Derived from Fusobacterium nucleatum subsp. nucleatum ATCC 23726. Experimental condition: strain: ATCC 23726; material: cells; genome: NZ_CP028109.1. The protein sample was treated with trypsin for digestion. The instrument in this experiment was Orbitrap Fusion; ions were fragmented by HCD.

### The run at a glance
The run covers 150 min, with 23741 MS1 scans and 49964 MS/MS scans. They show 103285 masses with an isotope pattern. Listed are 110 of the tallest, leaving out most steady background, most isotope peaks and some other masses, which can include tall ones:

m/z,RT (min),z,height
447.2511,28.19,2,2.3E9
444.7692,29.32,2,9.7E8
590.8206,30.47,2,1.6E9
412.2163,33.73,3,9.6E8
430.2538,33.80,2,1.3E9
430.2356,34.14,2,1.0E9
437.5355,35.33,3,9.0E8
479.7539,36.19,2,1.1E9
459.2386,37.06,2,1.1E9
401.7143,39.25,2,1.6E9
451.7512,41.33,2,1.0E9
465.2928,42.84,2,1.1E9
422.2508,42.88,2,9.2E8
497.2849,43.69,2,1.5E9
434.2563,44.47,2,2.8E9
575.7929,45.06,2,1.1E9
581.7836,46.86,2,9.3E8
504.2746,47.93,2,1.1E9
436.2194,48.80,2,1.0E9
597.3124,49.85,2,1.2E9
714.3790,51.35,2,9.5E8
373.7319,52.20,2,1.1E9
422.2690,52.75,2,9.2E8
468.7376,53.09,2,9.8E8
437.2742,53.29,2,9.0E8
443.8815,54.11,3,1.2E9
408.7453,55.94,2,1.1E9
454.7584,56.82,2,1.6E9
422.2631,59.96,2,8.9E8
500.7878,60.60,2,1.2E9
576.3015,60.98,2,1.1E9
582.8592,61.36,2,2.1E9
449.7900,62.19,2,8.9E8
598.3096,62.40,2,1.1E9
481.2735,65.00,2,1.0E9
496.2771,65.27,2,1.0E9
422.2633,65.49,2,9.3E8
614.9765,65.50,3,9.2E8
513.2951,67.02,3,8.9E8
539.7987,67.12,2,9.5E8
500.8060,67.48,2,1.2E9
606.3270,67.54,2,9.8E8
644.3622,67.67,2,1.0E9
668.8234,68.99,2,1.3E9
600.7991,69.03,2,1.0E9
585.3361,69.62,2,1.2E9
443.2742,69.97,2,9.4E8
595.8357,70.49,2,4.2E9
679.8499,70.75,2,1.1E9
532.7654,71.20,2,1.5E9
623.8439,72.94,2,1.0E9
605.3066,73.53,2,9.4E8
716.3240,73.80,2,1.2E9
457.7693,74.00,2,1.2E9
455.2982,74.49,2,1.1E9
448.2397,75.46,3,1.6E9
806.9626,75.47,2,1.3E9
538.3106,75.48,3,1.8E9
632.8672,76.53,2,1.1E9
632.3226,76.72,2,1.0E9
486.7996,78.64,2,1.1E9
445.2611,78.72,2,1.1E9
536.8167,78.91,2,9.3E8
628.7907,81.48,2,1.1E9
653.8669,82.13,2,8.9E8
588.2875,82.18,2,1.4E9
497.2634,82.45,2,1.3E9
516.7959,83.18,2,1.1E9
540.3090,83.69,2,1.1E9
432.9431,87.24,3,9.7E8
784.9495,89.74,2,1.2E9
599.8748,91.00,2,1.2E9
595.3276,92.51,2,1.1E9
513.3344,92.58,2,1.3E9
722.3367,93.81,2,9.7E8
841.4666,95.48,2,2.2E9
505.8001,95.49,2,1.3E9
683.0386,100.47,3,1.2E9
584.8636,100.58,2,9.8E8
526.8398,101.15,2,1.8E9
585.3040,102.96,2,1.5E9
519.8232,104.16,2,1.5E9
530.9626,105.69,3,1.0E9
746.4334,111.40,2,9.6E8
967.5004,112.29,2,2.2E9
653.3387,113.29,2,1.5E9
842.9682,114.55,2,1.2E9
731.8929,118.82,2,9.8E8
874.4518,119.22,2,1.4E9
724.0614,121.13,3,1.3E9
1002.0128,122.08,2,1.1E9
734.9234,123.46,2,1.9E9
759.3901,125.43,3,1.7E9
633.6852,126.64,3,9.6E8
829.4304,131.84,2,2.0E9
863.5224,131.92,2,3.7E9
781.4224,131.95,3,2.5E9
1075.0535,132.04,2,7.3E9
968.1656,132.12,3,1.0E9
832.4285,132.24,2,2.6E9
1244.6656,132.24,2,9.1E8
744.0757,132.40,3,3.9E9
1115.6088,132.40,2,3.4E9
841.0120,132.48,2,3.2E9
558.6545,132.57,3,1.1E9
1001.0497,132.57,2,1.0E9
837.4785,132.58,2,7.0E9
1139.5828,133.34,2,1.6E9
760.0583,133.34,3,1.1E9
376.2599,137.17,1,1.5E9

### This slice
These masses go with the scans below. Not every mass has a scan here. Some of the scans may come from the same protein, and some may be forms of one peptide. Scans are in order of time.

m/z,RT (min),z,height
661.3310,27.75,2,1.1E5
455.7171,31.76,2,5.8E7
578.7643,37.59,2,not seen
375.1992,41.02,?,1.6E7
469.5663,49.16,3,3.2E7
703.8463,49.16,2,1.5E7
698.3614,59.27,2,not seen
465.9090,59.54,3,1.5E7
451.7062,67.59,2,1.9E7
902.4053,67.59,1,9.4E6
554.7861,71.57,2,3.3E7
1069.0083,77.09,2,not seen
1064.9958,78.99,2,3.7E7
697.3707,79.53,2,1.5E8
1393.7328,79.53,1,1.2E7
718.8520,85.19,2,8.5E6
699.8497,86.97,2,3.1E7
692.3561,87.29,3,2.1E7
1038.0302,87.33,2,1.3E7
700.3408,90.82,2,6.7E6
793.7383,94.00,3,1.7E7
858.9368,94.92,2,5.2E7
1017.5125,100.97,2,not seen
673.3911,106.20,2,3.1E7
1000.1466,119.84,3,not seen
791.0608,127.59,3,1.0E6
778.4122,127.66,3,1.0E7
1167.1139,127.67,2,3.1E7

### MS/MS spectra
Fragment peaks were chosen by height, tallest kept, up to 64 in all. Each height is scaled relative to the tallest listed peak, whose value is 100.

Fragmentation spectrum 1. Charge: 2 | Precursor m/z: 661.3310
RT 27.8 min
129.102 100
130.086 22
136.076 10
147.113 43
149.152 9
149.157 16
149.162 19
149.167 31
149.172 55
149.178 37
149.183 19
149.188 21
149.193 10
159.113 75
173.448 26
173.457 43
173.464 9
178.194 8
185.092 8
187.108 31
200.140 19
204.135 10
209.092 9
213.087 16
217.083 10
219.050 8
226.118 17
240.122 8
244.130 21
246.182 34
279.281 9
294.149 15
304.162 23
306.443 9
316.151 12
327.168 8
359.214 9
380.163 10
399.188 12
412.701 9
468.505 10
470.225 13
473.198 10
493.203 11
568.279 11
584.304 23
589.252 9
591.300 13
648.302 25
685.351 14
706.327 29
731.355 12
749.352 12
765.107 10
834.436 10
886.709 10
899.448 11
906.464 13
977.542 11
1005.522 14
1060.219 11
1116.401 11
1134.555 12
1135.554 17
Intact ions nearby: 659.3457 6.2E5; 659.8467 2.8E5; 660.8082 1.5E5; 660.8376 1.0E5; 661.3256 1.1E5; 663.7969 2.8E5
Match: SVETAKN[+0.9840]TEDVK
How sure: confident, 99%
Alternatives: n/a
Peak identities:
y1-H2O: 129.102
y1-NH3: 130.086
y1: 147.113
a2: 159.113
b2: 187.108
y2: 246.182
b3: 316.151
b4-H2O: 399.188
b5-H2O: 470.225
y10^2: 568.279
y5: 591.300
y6: 706.327
b7: 731.355
y10: 1135.554

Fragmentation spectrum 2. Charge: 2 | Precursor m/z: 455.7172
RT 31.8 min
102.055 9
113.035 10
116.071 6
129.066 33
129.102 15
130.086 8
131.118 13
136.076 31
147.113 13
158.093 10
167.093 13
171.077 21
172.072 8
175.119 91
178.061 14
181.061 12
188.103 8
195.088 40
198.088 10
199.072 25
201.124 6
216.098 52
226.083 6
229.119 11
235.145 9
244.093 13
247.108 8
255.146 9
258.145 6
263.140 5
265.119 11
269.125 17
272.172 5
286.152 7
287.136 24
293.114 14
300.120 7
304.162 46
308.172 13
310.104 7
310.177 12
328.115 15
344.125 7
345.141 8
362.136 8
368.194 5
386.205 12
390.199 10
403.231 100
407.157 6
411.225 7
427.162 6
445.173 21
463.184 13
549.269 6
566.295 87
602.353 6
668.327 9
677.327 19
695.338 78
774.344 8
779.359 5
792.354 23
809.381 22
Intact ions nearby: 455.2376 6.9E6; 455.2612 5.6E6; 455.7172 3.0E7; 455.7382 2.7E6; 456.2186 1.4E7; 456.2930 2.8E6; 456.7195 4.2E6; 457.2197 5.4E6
Match: TNEYVER
How sure: confident, 99%
Alternatives: n/a
Peak identities:
immonium E: 102.055
immonium Y: 136.076
y1-NH3: 158.093
y1: 175.119
a2: 188.103
b2-H2O: 198.088
b2-NH3: 199.072
VE-CO internal: 201.124
b2: 216.098
NE-H2O internal: 226.083
VE internal: 229.119
YV-CO internal: 235.145
NE internal: 244.093
YV internal: 263.140
EY-CO internal: 265.119
y2-H2O: 286.152
y2-NH3: 287.136
EY internal: 293.114
y2: 304.162
b3-NH3: 328.115
b3: 345.141
y3-NH3: 386.205
y3: 403.231
NEY internal: 407.157
y4-NH3: 549.269
y4: 566.295
y5-H2O: 677.327
y5: 695.338
y6-NH3: 792.354
y6: 809.381

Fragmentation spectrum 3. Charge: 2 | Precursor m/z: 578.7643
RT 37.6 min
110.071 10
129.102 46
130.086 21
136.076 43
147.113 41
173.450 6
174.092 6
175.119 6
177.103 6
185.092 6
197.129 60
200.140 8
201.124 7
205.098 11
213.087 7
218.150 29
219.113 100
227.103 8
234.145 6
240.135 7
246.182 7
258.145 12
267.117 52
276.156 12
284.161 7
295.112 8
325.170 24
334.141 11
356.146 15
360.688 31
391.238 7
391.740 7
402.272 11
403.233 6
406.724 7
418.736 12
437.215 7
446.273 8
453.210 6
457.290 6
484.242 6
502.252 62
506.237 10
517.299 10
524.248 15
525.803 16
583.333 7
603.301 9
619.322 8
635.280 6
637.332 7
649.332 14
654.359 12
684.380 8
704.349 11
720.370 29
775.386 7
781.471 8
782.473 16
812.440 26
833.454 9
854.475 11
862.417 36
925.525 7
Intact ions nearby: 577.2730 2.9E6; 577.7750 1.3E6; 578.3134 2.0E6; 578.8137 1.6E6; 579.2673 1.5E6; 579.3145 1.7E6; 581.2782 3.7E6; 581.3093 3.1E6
Match: YMSATTPEEK
How sure: confident, 99%
Alternatives: n/a
Peak identities:
y1-H2O: 129.102
y1-NH3: 130.086
immonium Y: 136.076
y1: 147.113
y2-H2O: 258.145
a2: 267.117
y2: 276.156
b2: 295.112
PEE internal: 356.146
y4-H2O: 484.242
y4: 502.252
y5: 603.301
y6: 704.349
y7: 775.386
y8: 862.417

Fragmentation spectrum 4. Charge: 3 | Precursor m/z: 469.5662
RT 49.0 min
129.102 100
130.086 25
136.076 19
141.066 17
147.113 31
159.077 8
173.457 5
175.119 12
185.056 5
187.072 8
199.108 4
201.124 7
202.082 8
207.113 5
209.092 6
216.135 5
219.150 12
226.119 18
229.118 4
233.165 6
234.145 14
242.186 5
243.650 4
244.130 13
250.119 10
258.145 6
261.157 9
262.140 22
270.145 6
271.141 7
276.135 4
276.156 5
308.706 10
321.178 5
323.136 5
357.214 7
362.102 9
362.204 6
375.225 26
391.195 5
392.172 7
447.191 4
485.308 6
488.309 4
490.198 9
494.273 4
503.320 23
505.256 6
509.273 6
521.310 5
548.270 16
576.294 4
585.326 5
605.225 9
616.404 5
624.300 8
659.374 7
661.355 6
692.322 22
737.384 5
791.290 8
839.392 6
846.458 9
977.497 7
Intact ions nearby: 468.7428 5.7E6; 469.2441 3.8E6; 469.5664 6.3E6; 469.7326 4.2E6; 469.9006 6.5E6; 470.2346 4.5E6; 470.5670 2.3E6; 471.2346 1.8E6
Match: ADDKMDDIKLDK
How sure: confident, 99%
Alternatives: n/a
Peak identities:
y1-H2O: 129.102
y1-NH3: 130.086
y1: 147.113
a2: 159.077
b2: 187.072
y4-NH3^2: 243.650
y2-H2O: 244.130
y2: 262.140
y5^2: 308.706
y3-H2O: 357.214
MDD internal: 362.102
y3: 375.225
y4-H2O: 485.308
DDKM internal: 490.198
y4: 503.320
y5: 616.404
b7: 791.290
y7: 846.458
y8: 977.497
Looks chimeric with: SNIDFTGGK (2+, m/z 469.73): b2 202.082, y3 261.157, y4 362.204, y5 509.273, y6 624.300, y7 737.384

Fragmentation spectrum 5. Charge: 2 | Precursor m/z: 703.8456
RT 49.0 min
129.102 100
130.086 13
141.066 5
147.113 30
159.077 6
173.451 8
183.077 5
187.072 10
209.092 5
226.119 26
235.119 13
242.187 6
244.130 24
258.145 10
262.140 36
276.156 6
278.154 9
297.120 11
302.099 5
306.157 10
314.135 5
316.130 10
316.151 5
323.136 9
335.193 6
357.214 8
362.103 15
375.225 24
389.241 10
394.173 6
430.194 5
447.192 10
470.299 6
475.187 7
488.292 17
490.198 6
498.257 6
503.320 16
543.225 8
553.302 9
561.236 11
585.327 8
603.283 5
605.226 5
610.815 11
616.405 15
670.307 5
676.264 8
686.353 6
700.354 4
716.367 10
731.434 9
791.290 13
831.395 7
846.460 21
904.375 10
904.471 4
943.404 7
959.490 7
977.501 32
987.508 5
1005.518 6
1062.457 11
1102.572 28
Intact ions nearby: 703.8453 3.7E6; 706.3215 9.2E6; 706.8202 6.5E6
Same neutral mass as scan 4, in a different charge state and at about the same time. The peaks in common include scan 4's b7, y1, y2, y3, y4, y5, y7 and y8.
Match: ADDKMDDIKLDK
How sure: confident, 99%
Alternatives: n/a
Peak identities:
y1-H2O: 129.102
y1-NH3: 130.086
y1: 147.113
a2: 159.077
b2: 187.072
IK internal: 242.187
y2-H2O: 244.130
y2: 262.140
b3: 302.099
y3-H2O: 357.214
MDD internal: 362.103
y3: 375.225
b4: 430.194
DIKL internal: 470.299
MDDI internal: 475.187
DDKM internal: 490.198
y4: 503.320
b5-H2O: 543.225
y9^2: 553.302
b5: 561.236
y10^2: 610.815
y5: 616.405
b6: 676.264
y6: 731.434
b7: 791.290
y7: 846.460
b8: 904.375
y8-H2O: 959.490
y8: 977.501
Looks chimeric with: EANFGTDGDYSTK (2+, m/z 702.80): y3 335.193, y4 498.257, y6 670.307, y9 943.404

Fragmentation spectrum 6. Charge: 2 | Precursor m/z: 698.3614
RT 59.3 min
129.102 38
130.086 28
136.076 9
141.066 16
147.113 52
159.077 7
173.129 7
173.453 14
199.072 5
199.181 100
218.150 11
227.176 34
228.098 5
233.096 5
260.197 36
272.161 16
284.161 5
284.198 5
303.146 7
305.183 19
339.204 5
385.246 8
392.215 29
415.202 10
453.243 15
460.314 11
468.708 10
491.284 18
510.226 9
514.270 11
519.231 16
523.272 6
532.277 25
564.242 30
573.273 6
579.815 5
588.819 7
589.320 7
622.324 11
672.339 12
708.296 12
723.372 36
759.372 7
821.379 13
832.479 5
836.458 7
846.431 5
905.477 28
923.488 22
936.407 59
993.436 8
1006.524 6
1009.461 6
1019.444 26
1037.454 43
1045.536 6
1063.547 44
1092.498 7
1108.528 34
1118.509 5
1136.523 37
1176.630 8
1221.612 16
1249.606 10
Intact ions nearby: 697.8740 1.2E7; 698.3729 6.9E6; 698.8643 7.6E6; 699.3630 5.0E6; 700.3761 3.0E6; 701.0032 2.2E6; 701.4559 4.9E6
Match: YREDGSLDTVIK
How sure: confident, 99%
Alternatives: n/a
Peak identities:
y1-H2O: 129.102
y1-NH3: 130.086
immonium Y: 136.076
y1: 147.113
y2: 260.197
b2-NH3: 303.146
y4: 460.314
b8^2: 468.708
b9-H2O^2: 510.226
b9^2: 519.231
b4: 564.242
b6: 708.296
b7: 821.379
y8: 832.479
b8: 936.407
a9: 1009.461
b9-H2O: 1019.444
b9: 1037.454
a10: 1108.528
b10-H2O: 1118.509
b10: 1136.523
a11: 1221.612
b11: 1249.606

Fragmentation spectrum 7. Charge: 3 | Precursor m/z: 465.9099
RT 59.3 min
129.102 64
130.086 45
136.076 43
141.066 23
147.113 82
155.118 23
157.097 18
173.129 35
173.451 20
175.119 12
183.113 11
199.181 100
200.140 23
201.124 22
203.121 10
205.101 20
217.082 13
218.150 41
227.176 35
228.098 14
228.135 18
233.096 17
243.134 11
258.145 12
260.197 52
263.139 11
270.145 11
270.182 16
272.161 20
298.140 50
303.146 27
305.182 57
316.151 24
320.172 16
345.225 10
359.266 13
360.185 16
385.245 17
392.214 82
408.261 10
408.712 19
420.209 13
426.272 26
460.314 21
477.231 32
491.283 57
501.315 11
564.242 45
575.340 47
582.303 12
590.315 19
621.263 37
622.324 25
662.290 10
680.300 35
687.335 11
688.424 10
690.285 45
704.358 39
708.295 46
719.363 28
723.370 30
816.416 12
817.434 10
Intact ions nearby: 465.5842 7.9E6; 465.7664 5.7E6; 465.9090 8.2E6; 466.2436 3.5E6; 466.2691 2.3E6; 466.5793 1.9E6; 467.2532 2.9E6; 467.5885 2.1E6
The same neutral mass as scan 6, at another charge and at about the same time. Shared peaks include that scan's b4, b6, y1, y2 and y4.
Match: YREDGSLDTVIK
How sure: confident, 99%
Alternatives: n/a
Peak identities:
y1-H2O: 129.102
y1-NH3: 130.086
immonium Y: 136.076
y1: 147.113
GSL internal: 258.145
y2: 260.197
SLD-H2O internal: 298.140
b2-NH3: 303.146
SLD internal: 316.151
b2: 320.172
y3: 359.266
y4: 460.314
b4: 564.242
y5: 575.340
b5: 621.263
a6: 680.300
y6: 688.424
b6-H2O: 690.285
b6: 708.295

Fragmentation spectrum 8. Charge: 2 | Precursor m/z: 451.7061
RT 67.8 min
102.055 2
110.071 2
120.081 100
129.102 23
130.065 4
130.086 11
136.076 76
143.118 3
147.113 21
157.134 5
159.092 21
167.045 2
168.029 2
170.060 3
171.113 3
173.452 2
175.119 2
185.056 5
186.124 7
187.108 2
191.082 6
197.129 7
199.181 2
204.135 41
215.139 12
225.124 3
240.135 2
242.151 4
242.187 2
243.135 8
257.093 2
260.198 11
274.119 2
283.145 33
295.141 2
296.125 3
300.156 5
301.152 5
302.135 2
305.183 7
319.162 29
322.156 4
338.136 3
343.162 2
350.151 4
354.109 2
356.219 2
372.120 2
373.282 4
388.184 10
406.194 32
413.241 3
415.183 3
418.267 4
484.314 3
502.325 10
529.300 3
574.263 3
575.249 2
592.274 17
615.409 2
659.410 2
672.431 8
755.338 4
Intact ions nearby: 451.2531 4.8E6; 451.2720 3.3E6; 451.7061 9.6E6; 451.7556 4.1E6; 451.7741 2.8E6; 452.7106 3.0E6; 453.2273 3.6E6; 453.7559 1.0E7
Match: FYWSN[+0.9840]GK
How sure: confident, 99%
Alternatives: n/a
Peak identities:
immonium F: 120.081
y1-H2O: 129.102
y1-NH3: 130.086
immonium Y: 136.076
y1: 147.113
immonium W: 159.092
y2-H2O: 186.124
y2-NH3: 187.108
y2: 204.135
WS internal: 274.119
a2: 283.145
y3-H2O: 301.152
y3-NH3: 302.135
y3: 319.162
YW-CO internal: 322.156
YW internal: 350.151
y4-H2O: 388.184
y4: 406.194
y5-H2O: 574.263
y5-NH3: 575.249
y5: 592.274
y6: 755.338

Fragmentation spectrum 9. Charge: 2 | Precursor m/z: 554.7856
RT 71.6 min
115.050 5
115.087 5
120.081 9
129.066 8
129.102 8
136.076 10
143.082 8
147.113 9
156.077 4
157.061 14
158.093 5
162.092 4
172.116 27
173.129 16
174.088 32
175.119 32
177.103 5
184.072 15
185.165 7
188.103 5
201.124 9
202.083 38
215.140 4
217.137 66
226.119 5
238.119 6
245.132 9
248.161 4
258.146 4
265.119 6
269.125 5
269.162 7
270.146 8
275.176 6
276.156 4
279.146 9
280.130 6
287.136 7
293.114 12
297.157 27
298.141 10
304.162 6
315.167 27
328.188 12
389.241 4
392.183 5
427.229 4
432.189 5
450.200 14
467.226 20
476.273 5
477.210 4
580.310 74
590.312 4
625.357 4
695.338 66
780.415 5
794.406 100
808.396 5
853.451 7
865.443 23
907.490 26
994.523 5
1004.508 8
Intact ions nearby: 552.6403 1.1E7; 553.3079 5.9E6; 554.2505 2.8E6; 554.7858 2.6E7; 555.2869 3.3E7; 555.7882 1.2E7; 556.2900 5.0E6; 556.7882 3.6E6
Match: NSIVDIYER
How sure: confident, 99%
Alternatives: n/a
Peak identities:
immonium Y: 136.076
y1-NH3: 158.093
SI-CO internal: 173.129
a2: 174.088
y1: 175.119
b2-H2O: 184.072
SI internal: 201.124
b2: 202.083
YE-CO internal: 265.119
y2-NH3: 287.136
YE internal: 293.114
b3-H2O: 297.157
b3-NH3: 298.141
y2: 304.162
b3: 315.167
IVD internal: 328.188
DIY internal: 392.183
y3-NH3: 450.200
y3: 467.226
y4: 580.310
y5: 695.338
y6: 794.406
y7: 907.490
y8: 994.523
Looks chimeric with: MIAGFNSIEK (2+, m/z 555.29): y1 147.113, b2 245.132, y2 276.156, y3 389.241, y4 476.273, y5 590.312, y8 865.443

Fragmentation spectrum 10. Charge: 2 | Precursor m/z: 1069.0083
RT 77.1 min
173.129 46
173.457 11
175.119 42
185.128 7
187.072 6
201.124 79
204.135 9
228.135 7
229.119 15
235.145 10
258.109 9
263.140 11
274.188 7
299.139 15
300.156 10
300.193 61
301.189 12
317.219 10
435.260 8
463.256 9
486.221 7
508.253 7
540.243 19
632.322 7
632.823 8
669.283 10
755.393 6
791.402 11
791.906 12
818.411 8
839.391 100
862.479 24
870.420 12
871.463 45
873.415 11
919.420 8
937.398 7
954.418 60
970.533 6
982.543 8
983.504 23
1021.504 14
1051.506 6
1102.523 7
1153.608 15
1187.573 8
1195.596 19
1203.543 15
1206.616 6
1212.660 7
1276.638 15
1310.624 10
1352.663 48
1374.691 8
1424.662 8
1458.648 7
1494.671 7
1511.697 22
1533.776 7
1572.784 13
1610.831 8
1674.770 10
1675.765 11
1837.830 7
Match: SIVYYSNDKIN[+0.9840]GIESYDR
How sure: confident, 99%
Alternatives: n/a
Peak identities:
a2: 173.129
y1: 175.119
b2: 201.124
IN[+0.9840] internal: 229.119
VY-CO internal: 235.145
VY internal: 263.140
GIE internal: 300.156
b3: 300.193
a4: 435.260
b4: 463.256
y4: 540.243
y5: 669.283
y7: 839.391
y15^2: 919.420
y8-NH3: 937.398
y8: 954.418
y10: 1195.596
y11: 1310.624
y12: 1424.662
y13-NH3: 1494.671
y13: 1511.697
y14: 1674.770
y14 M+1: 1675.765
y15: 1837.830

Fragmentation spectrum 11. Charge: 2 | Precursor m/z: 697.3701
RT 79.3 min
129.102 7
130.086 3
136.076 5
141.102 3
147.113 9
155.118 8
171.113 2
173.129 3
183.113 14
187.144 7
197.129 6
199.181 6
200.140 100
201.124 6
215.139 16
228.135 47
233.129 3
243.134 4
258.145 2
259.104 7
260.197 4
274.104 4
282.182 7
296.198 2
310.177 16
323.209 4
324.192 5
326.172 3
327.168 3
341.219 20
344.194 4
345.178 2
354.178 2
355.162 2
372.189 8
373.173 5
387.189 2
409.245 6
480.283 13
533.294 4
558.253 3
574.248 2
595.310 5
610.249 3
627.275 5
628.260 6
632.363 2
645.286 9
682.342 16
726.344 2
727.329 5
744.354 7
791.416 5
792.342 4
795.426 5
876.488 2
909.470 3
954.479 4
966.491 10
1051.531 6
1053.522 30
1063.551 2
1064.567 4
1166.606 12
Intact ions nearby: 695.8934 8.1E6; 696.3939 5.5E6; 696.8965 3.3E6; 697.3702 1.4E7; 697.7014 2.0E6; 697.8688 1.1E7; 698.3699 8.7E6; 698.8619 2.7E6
Match: NLISGNISDAVYK
How sure: confident, 99%
Alternatives: n/a
Peak identities:
y1-H2O: 129.102
y1-NH3: 130.086
immonium Y: 136.076
y1: 147.113
AV internal: 171.113
IS-CO internal: 173.129
IS-H2O internal: 183.113
a2: 200.140
IS internal: 201.124
b2: 228.135
ISG internal: 258.145
SGN internal: 259.104
SDA internal: 274.104
y2: 310.177
b3-H2O: 323.209
b3-NH3: 324.192
b3: 341.219
ISGN internal: 372.189
SDAV internal: 373.173
ISDA internal: 387.189
y3: 409.245
y4: 480.283
y5: 595.310
y6: 682.342
y7: 795.426
y8: 909.470
y9: 966.491
y10: 1053.522
y11: 1166.606

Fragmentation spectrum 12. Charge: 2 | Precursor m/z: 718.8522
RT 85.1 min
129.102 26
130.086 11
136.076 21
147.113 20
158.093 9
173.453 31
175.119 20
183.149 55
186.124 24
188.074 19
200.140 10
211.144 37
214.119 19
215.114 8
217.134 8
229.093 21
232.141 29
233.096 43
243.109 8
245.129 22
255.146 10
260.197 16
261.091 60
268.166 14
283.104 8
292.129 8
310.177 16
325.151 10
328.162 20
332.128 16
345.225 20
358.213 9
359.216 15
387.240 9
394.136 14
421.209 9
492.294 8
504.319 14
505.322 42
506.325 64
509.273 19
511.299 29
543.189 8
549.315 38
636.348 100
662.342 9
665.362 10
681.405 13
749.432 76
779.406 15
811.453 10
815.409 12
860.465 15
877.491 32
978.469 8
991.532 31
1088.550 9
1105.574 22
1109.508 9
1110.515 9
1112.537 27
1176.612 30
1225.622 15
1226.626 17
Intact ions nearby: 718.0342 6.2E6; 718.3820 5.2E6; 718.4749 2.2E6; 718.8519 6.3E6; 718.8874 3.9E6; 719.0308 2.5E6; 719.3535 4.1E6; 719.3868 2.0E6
Match: MEANNQLSGFLGR
How sure: confident, 99%
Alternatives: n/a
Peak identities:
y1-NH3: 158.093
y1: 175.119
y2-NH3: 215.114
NN internal: 229.093
y2: 232.141
a2: 233.096
NQ internal: 243.109
b2: 261.091
SGF internal: 292.129
b3: 332.128
y3: 345.225
y4: 492.294
b5-NH3: 543.189
y5: 549.315
y6: 636.348
y7: 749.432
y8-NH3: 860.465
y8: 877.491
y9: 991.532
y10-NH3: 1088.550
y10: 1105.574
y11: 1176.612
Looks chimeric with: LPLGFENGVAQYK (2+, m/z 718.38): y1 147.113, b2 211.144, y2 310.177, y4 509.273, y6 665.362, y7 779.406, y10 1112.537, y11 1225.622

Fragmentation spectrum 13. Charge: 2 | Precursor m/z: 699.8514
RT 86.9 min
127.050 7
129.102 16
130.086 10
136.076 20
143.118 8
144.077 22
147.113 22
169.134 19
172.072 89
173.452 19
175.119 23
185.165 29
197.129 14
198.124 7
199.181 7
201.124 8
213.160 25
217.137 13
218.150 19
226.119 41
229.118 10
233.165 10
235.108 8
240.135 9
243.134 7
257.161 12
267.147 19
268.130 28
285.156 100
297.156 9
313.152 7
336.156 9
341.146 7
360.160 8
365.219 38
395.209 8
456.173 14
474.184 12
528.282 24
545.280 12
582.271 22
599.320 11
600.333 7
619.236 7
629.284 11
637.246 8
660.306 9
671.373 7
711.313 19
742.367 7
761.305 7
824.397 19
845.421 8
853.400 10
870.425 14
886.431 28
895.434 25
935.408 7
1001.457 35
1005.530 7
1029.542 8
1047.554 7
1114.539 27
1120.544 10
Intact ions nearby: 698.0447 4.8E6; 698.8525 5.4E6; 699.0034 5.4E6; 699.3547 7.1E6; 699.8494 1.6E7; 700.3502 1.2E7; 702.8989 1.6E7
Match: NGLLDGETAYFAK
How sure: confident, 99%
Alternatives: n/a
Peak identities:
y1-H2O: 129.102
y1-NH3: 130.086
immonium Y: 136.076
a2: 144.077
y1: 147.113
b2: 172.072
y2-NH3: 201.124
y2: 218.150
LD internal: 229.118
AY internal: 235.108
a3: 257.161
b3-H2O: 267.147
b3-NH3: 268.130
b3: 285.156
TAY internal: 336.156
y3: 365.219
y4: 528.282
y5: 599.320
b9-H2O: 853.400
y8: 886.431
y9: 1001.457
y10: 1114.539

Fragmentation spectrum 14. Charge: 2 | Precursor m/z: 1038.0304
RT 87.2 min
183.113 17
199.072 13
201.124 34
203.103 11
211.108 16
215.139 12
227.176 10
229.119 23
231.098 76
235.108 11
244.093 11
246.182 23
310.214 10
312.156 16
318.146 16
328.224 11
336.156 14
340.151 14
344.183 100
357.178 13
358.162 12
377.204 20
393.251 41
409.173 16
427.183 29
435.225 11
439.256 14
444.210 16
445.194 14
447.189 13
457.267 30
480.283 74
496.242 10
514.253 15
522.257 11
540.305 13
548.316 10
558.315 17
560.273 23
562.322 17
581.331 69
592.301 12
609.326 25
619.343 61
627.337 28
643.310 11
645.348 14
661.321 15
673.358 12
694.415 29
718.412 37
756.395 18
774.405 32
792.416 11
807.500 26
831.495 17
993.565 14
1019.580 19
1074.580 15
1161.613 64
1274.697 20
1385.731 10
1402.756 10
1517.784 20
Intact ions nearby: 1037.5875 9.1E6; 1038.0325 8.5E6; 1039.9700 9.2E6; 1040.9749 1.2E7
Match: EVESLDQISNEIVGGKTEK
How sure: confident, 99%
Alternatives: n/a
Peak identities:
a2: 201.124
b2-H2O: 211.108
b2: 229.119
b3-H2O: 340.151
LDQ internal: 357.178
b3: 358.162
y3: 377.204
b4-H2O: 427.183
SLDQ internal: 444.210
b4: 445.194
y5: 562.322
y6: 619.343
y7: 718.412
y8: 831.495
y10: 1074.580
y11: 1161.613
y12: 1274.697
y13-NH3: 1385.731
y13: 1402.756
y14: 1517.784

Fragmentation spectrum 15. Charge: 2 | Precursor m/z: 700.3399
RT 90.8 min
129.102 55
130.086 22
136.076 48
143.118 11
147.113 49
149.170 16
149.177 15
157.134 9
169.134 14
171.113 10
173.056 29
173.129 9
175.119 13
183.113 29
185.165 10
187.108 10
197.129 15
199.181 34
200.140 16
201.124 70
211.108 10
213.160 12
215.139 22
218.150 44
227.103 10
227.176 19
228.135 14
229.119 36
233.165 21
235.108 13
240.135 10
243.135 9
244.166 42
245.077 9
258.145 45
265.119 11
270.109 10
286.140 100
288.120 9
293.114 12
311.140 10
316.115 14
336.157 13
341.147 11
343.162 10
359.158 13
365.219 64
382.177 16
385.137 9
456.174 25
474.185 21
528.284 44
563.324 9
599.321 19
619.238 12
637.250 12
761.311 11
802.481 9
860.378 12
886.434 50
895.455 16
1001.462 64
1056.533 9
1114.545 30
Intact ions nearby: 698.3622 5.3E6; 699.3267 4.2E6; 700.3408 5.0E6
Relative to scan 13, this peptide measures about 0.98 Da heavier. Shared peaks include scan 13's y1, y2, y3, y4, y5, y8, y9 and y10. Shifted by that mass: scan 13's b3 to 286.140.
Match: N[+0.9840]GLLDGETAYFAK
How sure: confident, 98%
Alternatives: n/a
Peak identities:
y1-H2O: 129.102
y1-NH3: 130.086
immonium Y: 136.076
GL-CO internal: 143.118
y1: 147.113
GL internal: 171.113
b2: 173.056
LL-CO internal: 199.181
y2-H2O: 200.140
y2-NH3: 201.124
y2: 218.150
LL internal: 227.176
LD internal: 229.119
AY internal: 235.108
a3: 258.145
GET-H2O internal: 270.109
b3: 286.140
GET internal: 288.120
YF internal: 311.140
TAY internal: 336.157
GETA internal: 359.158
y3: 365.219
AYF internal: 382.177
y4: 528.284
y5: 599.321
y8: 886.434
y9: 1001.462
y10: 1114.545

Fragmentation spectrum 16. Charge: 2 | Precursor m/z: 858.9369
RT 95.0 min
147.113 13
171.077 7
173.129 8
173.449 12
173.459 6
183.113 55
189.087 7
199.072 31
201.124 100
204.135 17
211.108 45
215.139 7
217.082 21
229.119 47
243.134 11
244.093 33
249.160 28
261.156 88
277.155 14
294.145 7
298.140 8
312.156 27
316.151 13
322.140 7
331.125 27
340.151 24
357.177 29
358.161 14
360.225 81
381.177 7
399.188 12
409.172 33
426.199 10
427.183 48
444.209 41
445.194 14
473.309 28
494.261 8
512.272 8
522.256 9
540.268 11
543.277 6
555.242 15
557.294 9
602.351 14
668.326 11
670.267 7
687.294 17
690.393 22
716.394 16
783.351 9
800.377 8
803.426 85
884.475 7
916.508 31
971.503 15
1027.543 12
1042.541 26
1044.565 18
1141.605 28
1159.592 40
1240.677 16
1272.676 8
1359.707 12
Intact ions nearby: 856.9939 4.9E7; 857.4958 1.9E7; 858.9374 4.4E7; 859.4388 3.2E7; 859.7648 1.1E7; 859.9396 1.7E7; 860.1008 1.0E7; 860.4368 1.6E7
Against scan 14, this peptide measures about 358.19 Da lighter. Shared peaks include that scan's b2, b3 and b4. Shifted by that mass: scan 14's y5 to 204.135 (y2 here), y6 to 261.156 (y3 here), y7 to 360.225 (y4 here), y8 to 473.309 (y5 here), y10 to 716.394 (y7 here).
Match: EVESLDQISNEIVGGK
How sure: confident, 99%
Alternatives: n/a
Peak identities:
y1: 147.113
ES-CO internal: 189.087
ES-H2O internal: 199.072
a2: 201.124
y2: 204.135
b2-H2O: 211.108
EI-CO internal: 215.139
ES internal: 217.082
b2: 229.119
EI internal: 243.134
DQ internal: 244.093
y3: 261.156
VES-H2O internal: 298.140
VES internal: 316.151
SNE internal: 331.125
b3-H2O: 340.151
LDQ internal: 357.177
b3: 358.161
y4: 360.225
b4-H2O: 427.183
SLDQ internal: 444.209
b4: 445.194
y5: 473.309
b5-H2O: 540.268
y6: 602.351
y7: 716.394
b7-H2O: 783.351
y8: 803.426
y9: 916.508
y10-NH3: 1027.543
y10: 1044.565
y11: 1159.592
y12: 1272.676
y13: 1359.707

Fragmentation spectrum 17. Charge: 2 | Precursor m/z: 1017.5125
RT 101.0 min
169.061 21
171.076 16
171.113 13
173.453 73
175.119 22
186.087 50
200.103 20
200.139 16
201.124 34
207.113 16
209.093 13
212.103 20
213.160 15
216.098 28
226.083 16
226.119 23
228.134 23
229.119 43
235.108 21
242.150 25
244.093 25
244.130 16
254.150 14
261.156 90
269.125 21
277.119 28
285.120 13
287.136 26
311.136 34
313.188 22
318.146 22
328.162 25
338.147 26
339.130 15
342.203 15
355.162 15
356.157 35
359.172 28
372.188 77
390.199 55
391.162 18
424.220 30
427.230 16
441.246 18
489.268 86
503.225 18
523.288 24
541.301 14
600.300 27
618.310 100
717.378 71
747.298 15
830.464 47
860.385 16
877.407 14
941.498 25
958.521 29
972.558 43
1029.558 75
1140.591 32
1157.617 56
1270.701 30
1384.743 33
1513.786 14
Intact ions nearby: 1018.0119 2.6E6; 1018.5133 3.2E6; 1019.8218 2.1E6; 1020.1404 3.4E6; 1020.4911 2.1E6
Match: ANTSFENLQAQLVEVENK
How sure: confident, 99%
Alternatives: n/a
Peak identities:
b2-NH3: 169.061
b2: 186.087
QA internal: 200.103
NL-CO internal: 200.139
VE-CO internal: 201.124
SF-CO internal: 207.113
LV internal: 213.160
NT internal: 216.098
EN-H2O internal: 226.083
NL internal: 228.134
VE internal: 229.119
SF internal: 235.108
LQ internal: 242.150
EN internal: 244.093
y2-NH3: 244.130
y2: 261.156
b3-H2O: 269.125
FE internal: 277.119
b3: 287.136
LQA internal: 313.188
QAQ internal: 328.162
LVE internal: 342.203
b4-H2O: 356.157
y3-H2O: 372.188
y3: 390.199
FEN internal: 391.162
NLQA internal: 427.230
LQAQ internal: 441.246
y4: 489.268
b5-H2O: 503.225
y5-H2O: 600.300
y5: 618.310
y6: 717.378
b7-NH3: 747.298
y7: 830.464
b8-NH3: 860.385
b8: 877.407
y8-NH3: 941.498
y8: 958.521
y9: 1029.558
y10-NH3: 1140.591
y10: 1157.617
y11: 1270.701
y12: 1384.743
y13: 1513.786

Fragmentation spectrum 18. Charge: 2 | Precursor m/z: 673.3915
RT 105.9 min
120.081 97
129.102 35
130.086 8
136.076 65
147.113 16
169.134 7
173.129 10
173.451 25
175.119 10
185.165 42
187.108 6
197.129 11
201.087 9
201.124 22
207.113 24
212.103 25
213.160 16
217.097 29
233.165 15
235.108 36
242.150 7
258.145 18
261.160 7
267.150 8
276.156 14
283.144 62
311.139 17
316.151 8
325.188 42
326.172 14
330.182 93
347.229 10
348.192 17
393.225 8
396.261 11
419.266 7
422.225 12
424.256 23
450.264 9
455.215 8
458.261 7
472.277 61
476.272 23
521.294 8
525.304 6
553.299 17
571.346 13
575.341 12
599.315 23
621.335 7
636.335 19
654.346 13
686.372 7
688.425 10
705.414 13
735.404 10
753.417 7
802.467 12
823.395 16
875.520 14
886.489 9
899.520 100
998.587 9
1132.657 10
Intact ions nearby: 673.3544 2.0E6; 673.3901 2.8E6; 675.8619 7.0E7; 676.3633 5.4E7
Match: FSLVPNLVETVK
How sure: confident, 99%
Alternatives: n/a
Peak identities:
immonium F: 120.081
y1-H2O: 129.102
y1-NH3: 130.086
y1: 147.113
a2: 207.113
b2-H2O: 217.097
b2: 235.108
PNL internal: 325.188
b3-H2O: 330.182
y3: 347.229
b3: 348.192
y7-NH3^2: 393.225
LVPN internal: 424.256
y8^2: 450.264
y4-H2O: 458.261
y4: 476.272
PNLVE internal: 553.299
y5: 575.341
PNLVET internal: 654.346
y6: 688.425
y7: 802.467
y8: 899.520
y9: 998.587
Looks chimeric with: FYFSIDVPVEK (2+, m/z 672.35): y2 276.156, b2 311.139, y4 472.277, y5 571.346, y6 686.372, y8 886.489

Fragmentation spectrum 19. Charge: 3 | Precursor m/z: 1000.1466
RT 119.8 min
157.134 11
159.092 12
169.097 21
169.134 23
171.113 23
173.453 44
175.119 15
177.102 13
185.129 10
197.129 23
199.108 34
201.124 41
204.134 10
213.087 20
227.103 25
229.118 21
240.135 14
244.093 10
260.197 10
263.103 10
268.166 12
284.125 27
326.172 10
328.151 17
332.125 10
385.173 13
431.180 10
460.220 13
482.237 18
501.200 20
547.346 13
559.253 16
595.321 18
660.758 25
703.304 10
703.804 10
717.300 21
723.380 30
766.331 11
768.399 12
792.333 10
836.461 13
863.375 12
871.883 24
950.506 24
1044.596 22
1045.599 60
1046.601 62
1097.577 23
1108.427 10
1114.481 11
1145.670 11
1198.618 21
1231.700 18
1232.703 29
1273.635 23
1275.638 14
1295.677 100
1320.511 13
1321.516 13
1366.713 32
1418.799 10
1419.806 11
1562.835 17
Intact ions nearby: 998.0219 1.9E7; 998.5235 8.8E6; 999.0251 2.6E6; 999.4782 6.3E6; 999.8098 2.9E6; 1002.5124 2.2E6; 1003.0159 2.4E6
Match: AIYSYQNGDSYIFSNPETWEEIELK as its M+2 isotope
How sure: unlikely, 25%
Alternatives: AIYSYQN[+0.9840]GDSYIFSNPETWEEIELK as its M+1 isotope, unlikely, 10%
Peak identities for the leading candidate:
a2: 157.134
immonium W: 159.092
b2: 185.129
y2: 260.197
y10: 1273.635

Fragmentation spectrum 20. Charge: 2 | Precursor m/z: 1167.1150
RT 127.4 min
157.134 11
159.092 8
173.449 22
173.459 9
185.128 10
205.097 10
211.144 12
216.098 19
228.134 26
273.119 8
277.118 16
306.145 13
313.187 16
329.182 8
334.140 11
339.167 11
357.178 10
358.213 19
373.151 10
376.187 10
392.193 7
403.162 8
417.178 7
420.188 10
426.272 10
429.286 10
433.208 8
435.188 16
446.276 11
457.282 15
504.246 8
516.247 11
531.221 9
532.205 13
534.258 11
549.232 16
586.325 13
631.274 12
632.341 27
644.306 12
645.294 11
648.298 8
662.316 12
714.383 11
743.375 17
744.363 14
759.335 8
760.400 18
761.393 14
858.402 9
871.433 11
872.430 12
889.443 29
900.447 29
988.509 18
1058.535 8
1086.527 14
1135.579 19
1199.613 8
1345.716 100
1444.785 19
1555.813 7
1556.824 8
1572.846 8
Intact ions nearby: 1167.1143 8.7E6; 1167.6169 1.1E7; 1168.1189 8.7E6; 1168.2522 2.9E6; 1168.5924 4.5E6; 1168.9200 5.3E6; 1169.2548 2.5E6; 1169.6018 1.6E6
Match: INTGFEVQVPLFVEQGEWIK
How sure: confident, 99%
Alternatives: n/a
Peak identities:
immonium W: 159.092
GF internal: 205.097
PL internal: 211.144
NT internal: 216.098
b2: 228.134
NTG internal: 273.119
FE internal: 277.118
TGF internal: 306.145
b3: 329.182
GFE internal: 334.140
EVQ-H2O internal: 339.167
EVQ internal: 357.178
PLF internal: 358.213
GEW internal: 373.151
FEV internal: 376.187
NTGF internal: 420.188
GFEV internal: 433.208
TGFE internal: 435.188
y3: 446.276
VPLF internal: 457.282
FEVQ internal: 504.246
b5-NH3: 516.247
PLFVE internal: 586.325
y5: 632.341
b6-H2O: 644.306
b6-NH3: 645.294
b6: 662.316
y12-NH3^2: 714.383
b7-H2O: 743.375
b7-NH3: 744.363
y6: 760.400
b8-H2O: 871.433
b8: 889.443
b9: 988.509
y9: 1135.579
b12: 1345.716
b13: 1444.785
b14-H2O: 1555.813
b14-H2O M+1: 1556.824
y13: 1572.846

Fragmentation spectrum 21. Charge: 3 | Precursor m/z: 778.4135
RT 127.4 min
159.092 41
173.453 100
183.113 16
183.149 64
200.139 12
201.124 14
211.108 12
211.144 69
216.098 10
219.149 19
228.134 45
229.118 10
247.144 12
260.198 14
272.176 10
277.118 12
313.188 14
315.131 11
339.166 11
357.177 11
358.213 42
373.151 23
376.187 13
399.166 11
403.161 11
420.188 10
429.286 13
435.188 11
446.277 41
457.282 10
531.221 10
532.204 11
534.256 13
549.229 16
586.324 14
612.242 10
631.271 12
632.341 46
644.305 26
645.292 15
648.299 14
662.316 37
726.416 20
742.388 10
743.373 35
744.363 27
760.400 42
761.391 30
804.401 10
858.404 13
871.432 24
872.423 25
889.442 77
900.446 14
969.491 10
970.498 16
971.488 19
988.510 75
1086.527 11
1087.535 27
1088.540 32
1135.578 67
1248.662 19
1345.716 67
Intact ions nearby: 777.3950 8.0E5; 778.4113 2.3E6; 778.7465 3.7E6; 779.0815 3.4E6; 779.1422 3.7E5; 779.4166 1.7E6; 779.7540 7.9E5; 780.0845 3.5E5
The same neutral mass as scan 20, in a different charge state and at about the same time. Shared peaks include scan 20's b6, b8, b9, b12, y3, y5, y6 and y9.
Match: INTGFEVQVPLFVEQGEWIK
How sure: confident, 99%
Alternatives: n/a
Peak identities:
immonium W: 159.092
PL-CO internal: 183.149
a2: 200.139
EV-CO internal: 201.124
b2-NH3: 211.108
PL internal: 211.144
NT internal: 216.098
FV-CO internal: 219.149
b2: 228.134
EV internal: 229.118
FV internal: 247.144
y2: 260.198
FE internal: 277.118
EQG internal: 315.131
EVQ-H2O internal: 339.166
EVQ internal: 357.177
PLF internal: 358.213
GEW internal: 373.151
FEV internal: 376.187
NTGF internal: 420.188
TGFE internal: 435.188
y3: 446.277
VPLF internal: 457.282
PLFVE internal: 586.324
y5: 632.341
b6-H2O: 644.305
b6-NH3: 645.292
b6: 662.316
y6-H2O: 742.388
b7-H2O: 743.373
b7-NH3: 744.363
y6: 760.400
b8-H2O: 871.432
b8-NH3: 872.423
b8: 889.442
b9-H2O: 970.498
b9-NH3: 971.488
b9: 988.510
y9: 1135.578
y10: 1248.662
b12: 1345.716

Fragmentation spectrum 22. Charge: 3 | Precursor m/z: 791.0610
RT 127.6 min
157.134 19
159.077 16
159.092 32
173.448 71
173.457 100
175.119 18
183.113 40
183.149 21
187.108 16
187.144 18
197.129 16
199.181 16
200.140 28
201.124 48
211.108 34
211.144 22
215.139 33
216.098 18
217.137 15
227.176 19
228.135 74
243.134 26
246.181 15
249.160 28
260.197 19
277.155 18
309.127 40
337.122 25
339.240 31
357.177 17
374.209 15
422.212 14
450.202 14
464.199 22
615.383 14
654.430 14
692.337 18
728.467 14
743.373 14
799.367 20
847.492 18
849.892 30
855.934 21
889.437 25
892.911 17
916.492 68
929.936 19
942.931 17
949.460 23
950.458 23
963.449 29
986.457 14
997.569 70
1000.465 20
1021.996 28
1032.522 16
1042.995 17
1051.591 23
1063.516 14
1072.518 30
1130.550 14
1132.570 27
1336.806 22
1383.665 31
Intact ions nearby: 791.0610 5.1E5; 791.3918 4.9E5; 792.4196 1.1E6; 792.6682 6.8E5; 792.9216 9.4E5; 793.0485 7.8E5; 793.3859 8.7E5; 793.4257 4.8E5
Match: unassigned

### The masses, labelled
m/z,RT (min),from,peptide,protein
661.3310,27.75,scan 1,SVETAKN[+0.9840]TEDVK,MORN repeat protein (D5RBF7)
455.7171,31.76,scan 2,TNEYVER,efp
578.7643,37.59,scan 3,YMSATTPEEK,lemA
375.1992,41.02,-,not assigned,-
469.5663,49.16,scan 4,ADDKMDDIKLDK,efp
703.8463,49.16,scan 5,ADDKMDDIKLDK,efp
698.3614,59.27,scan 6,YREDGSLDTVIK,MORN repeat protein (D5RBF7)
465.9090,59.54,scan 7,YREDGSLDTVIK,MORN repeat protein (D5RBF7)
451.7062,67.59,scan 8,FYWSN[+0.9840]GK,MORN repeat protein (D5RBF7)
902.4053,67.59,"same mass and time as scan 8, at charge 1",FYWSN[+0.9840]GK,MORN repeat protein (D5RBF7)
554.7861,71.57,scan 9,NSIVDIYER,MORN repeat protein (D5RBF7)
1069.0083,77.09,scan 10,SIVYYSNDKIN[+0.9840]GIESYDR,MORN repeat protein (D5RBF7)
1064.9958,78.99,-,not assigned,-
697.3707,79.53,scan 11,NLISGNISDAVYK,efp
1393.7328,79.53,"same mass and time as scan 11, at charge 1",NLISGNISDAVYK,efp
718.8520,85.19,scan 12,MEANNQLSGFLGR,lemA
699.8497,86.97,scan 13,NGLLDGETAYFAK,MORN repeat protein (D5RBF7)
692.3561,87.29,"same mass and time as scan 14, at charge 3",EVESLDQISNEIVGGKTEK,MORN repeat protein (D5RBF7)
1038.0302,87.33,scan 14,EVESLDQISNEIVGGKTEK,MORN repeat protein (D5RBF7)
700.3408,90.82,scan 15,N[+0.9840]GLLDGETAYFAK,MORN repeat protein (D5RBF7)
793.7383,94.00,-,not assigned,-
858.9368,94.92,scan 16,EVESLDQISNEIVGGK,MORN repeat protein (D5RBF7)
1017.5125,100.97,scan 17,ANTSFENLQAQLVEVENK,lemA
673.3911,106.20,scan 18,FSLVPNLVETVK,lemA
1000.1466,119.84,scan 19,AIYSYQNGDSYIFSNPETWEEIELK as its M+2 isotope (only a guess),"efp, if the peptide is right"
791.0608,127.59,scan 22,not assigned,-
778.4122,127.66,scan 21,INTGFEVQVPLFVEQGEWIK,efp
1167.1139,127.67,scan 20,INTGFEVQVPLFVEQGEWIK,efp

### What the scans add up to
- Scans 1, 6, 7, 8, 9, 10, 13, 14, 15 and 16: 8 peptides of MORN repeat protein (HMPREF0397_0542, D5RBF7). These scans cover residues 26-44, 51-62, 76-84, 120-132, 163-180, 199-205 and 224-235 of its 247 residues.
- Scans 2, 4, 5, 11, 20 and 21: 4 peptides of Elongation factor P (efp, Q8R5X5). These scans cover residues 43-67, 154-173 and 178-184 of its 187 residues. Scan 19 may belong here too.
- Scans 3, 12, 17 and 18: 4 peptides of LemA family protein (lemA, D5RCH2). These scans cover residues 47-58, 78-100 and 113-130 of its 183 residues.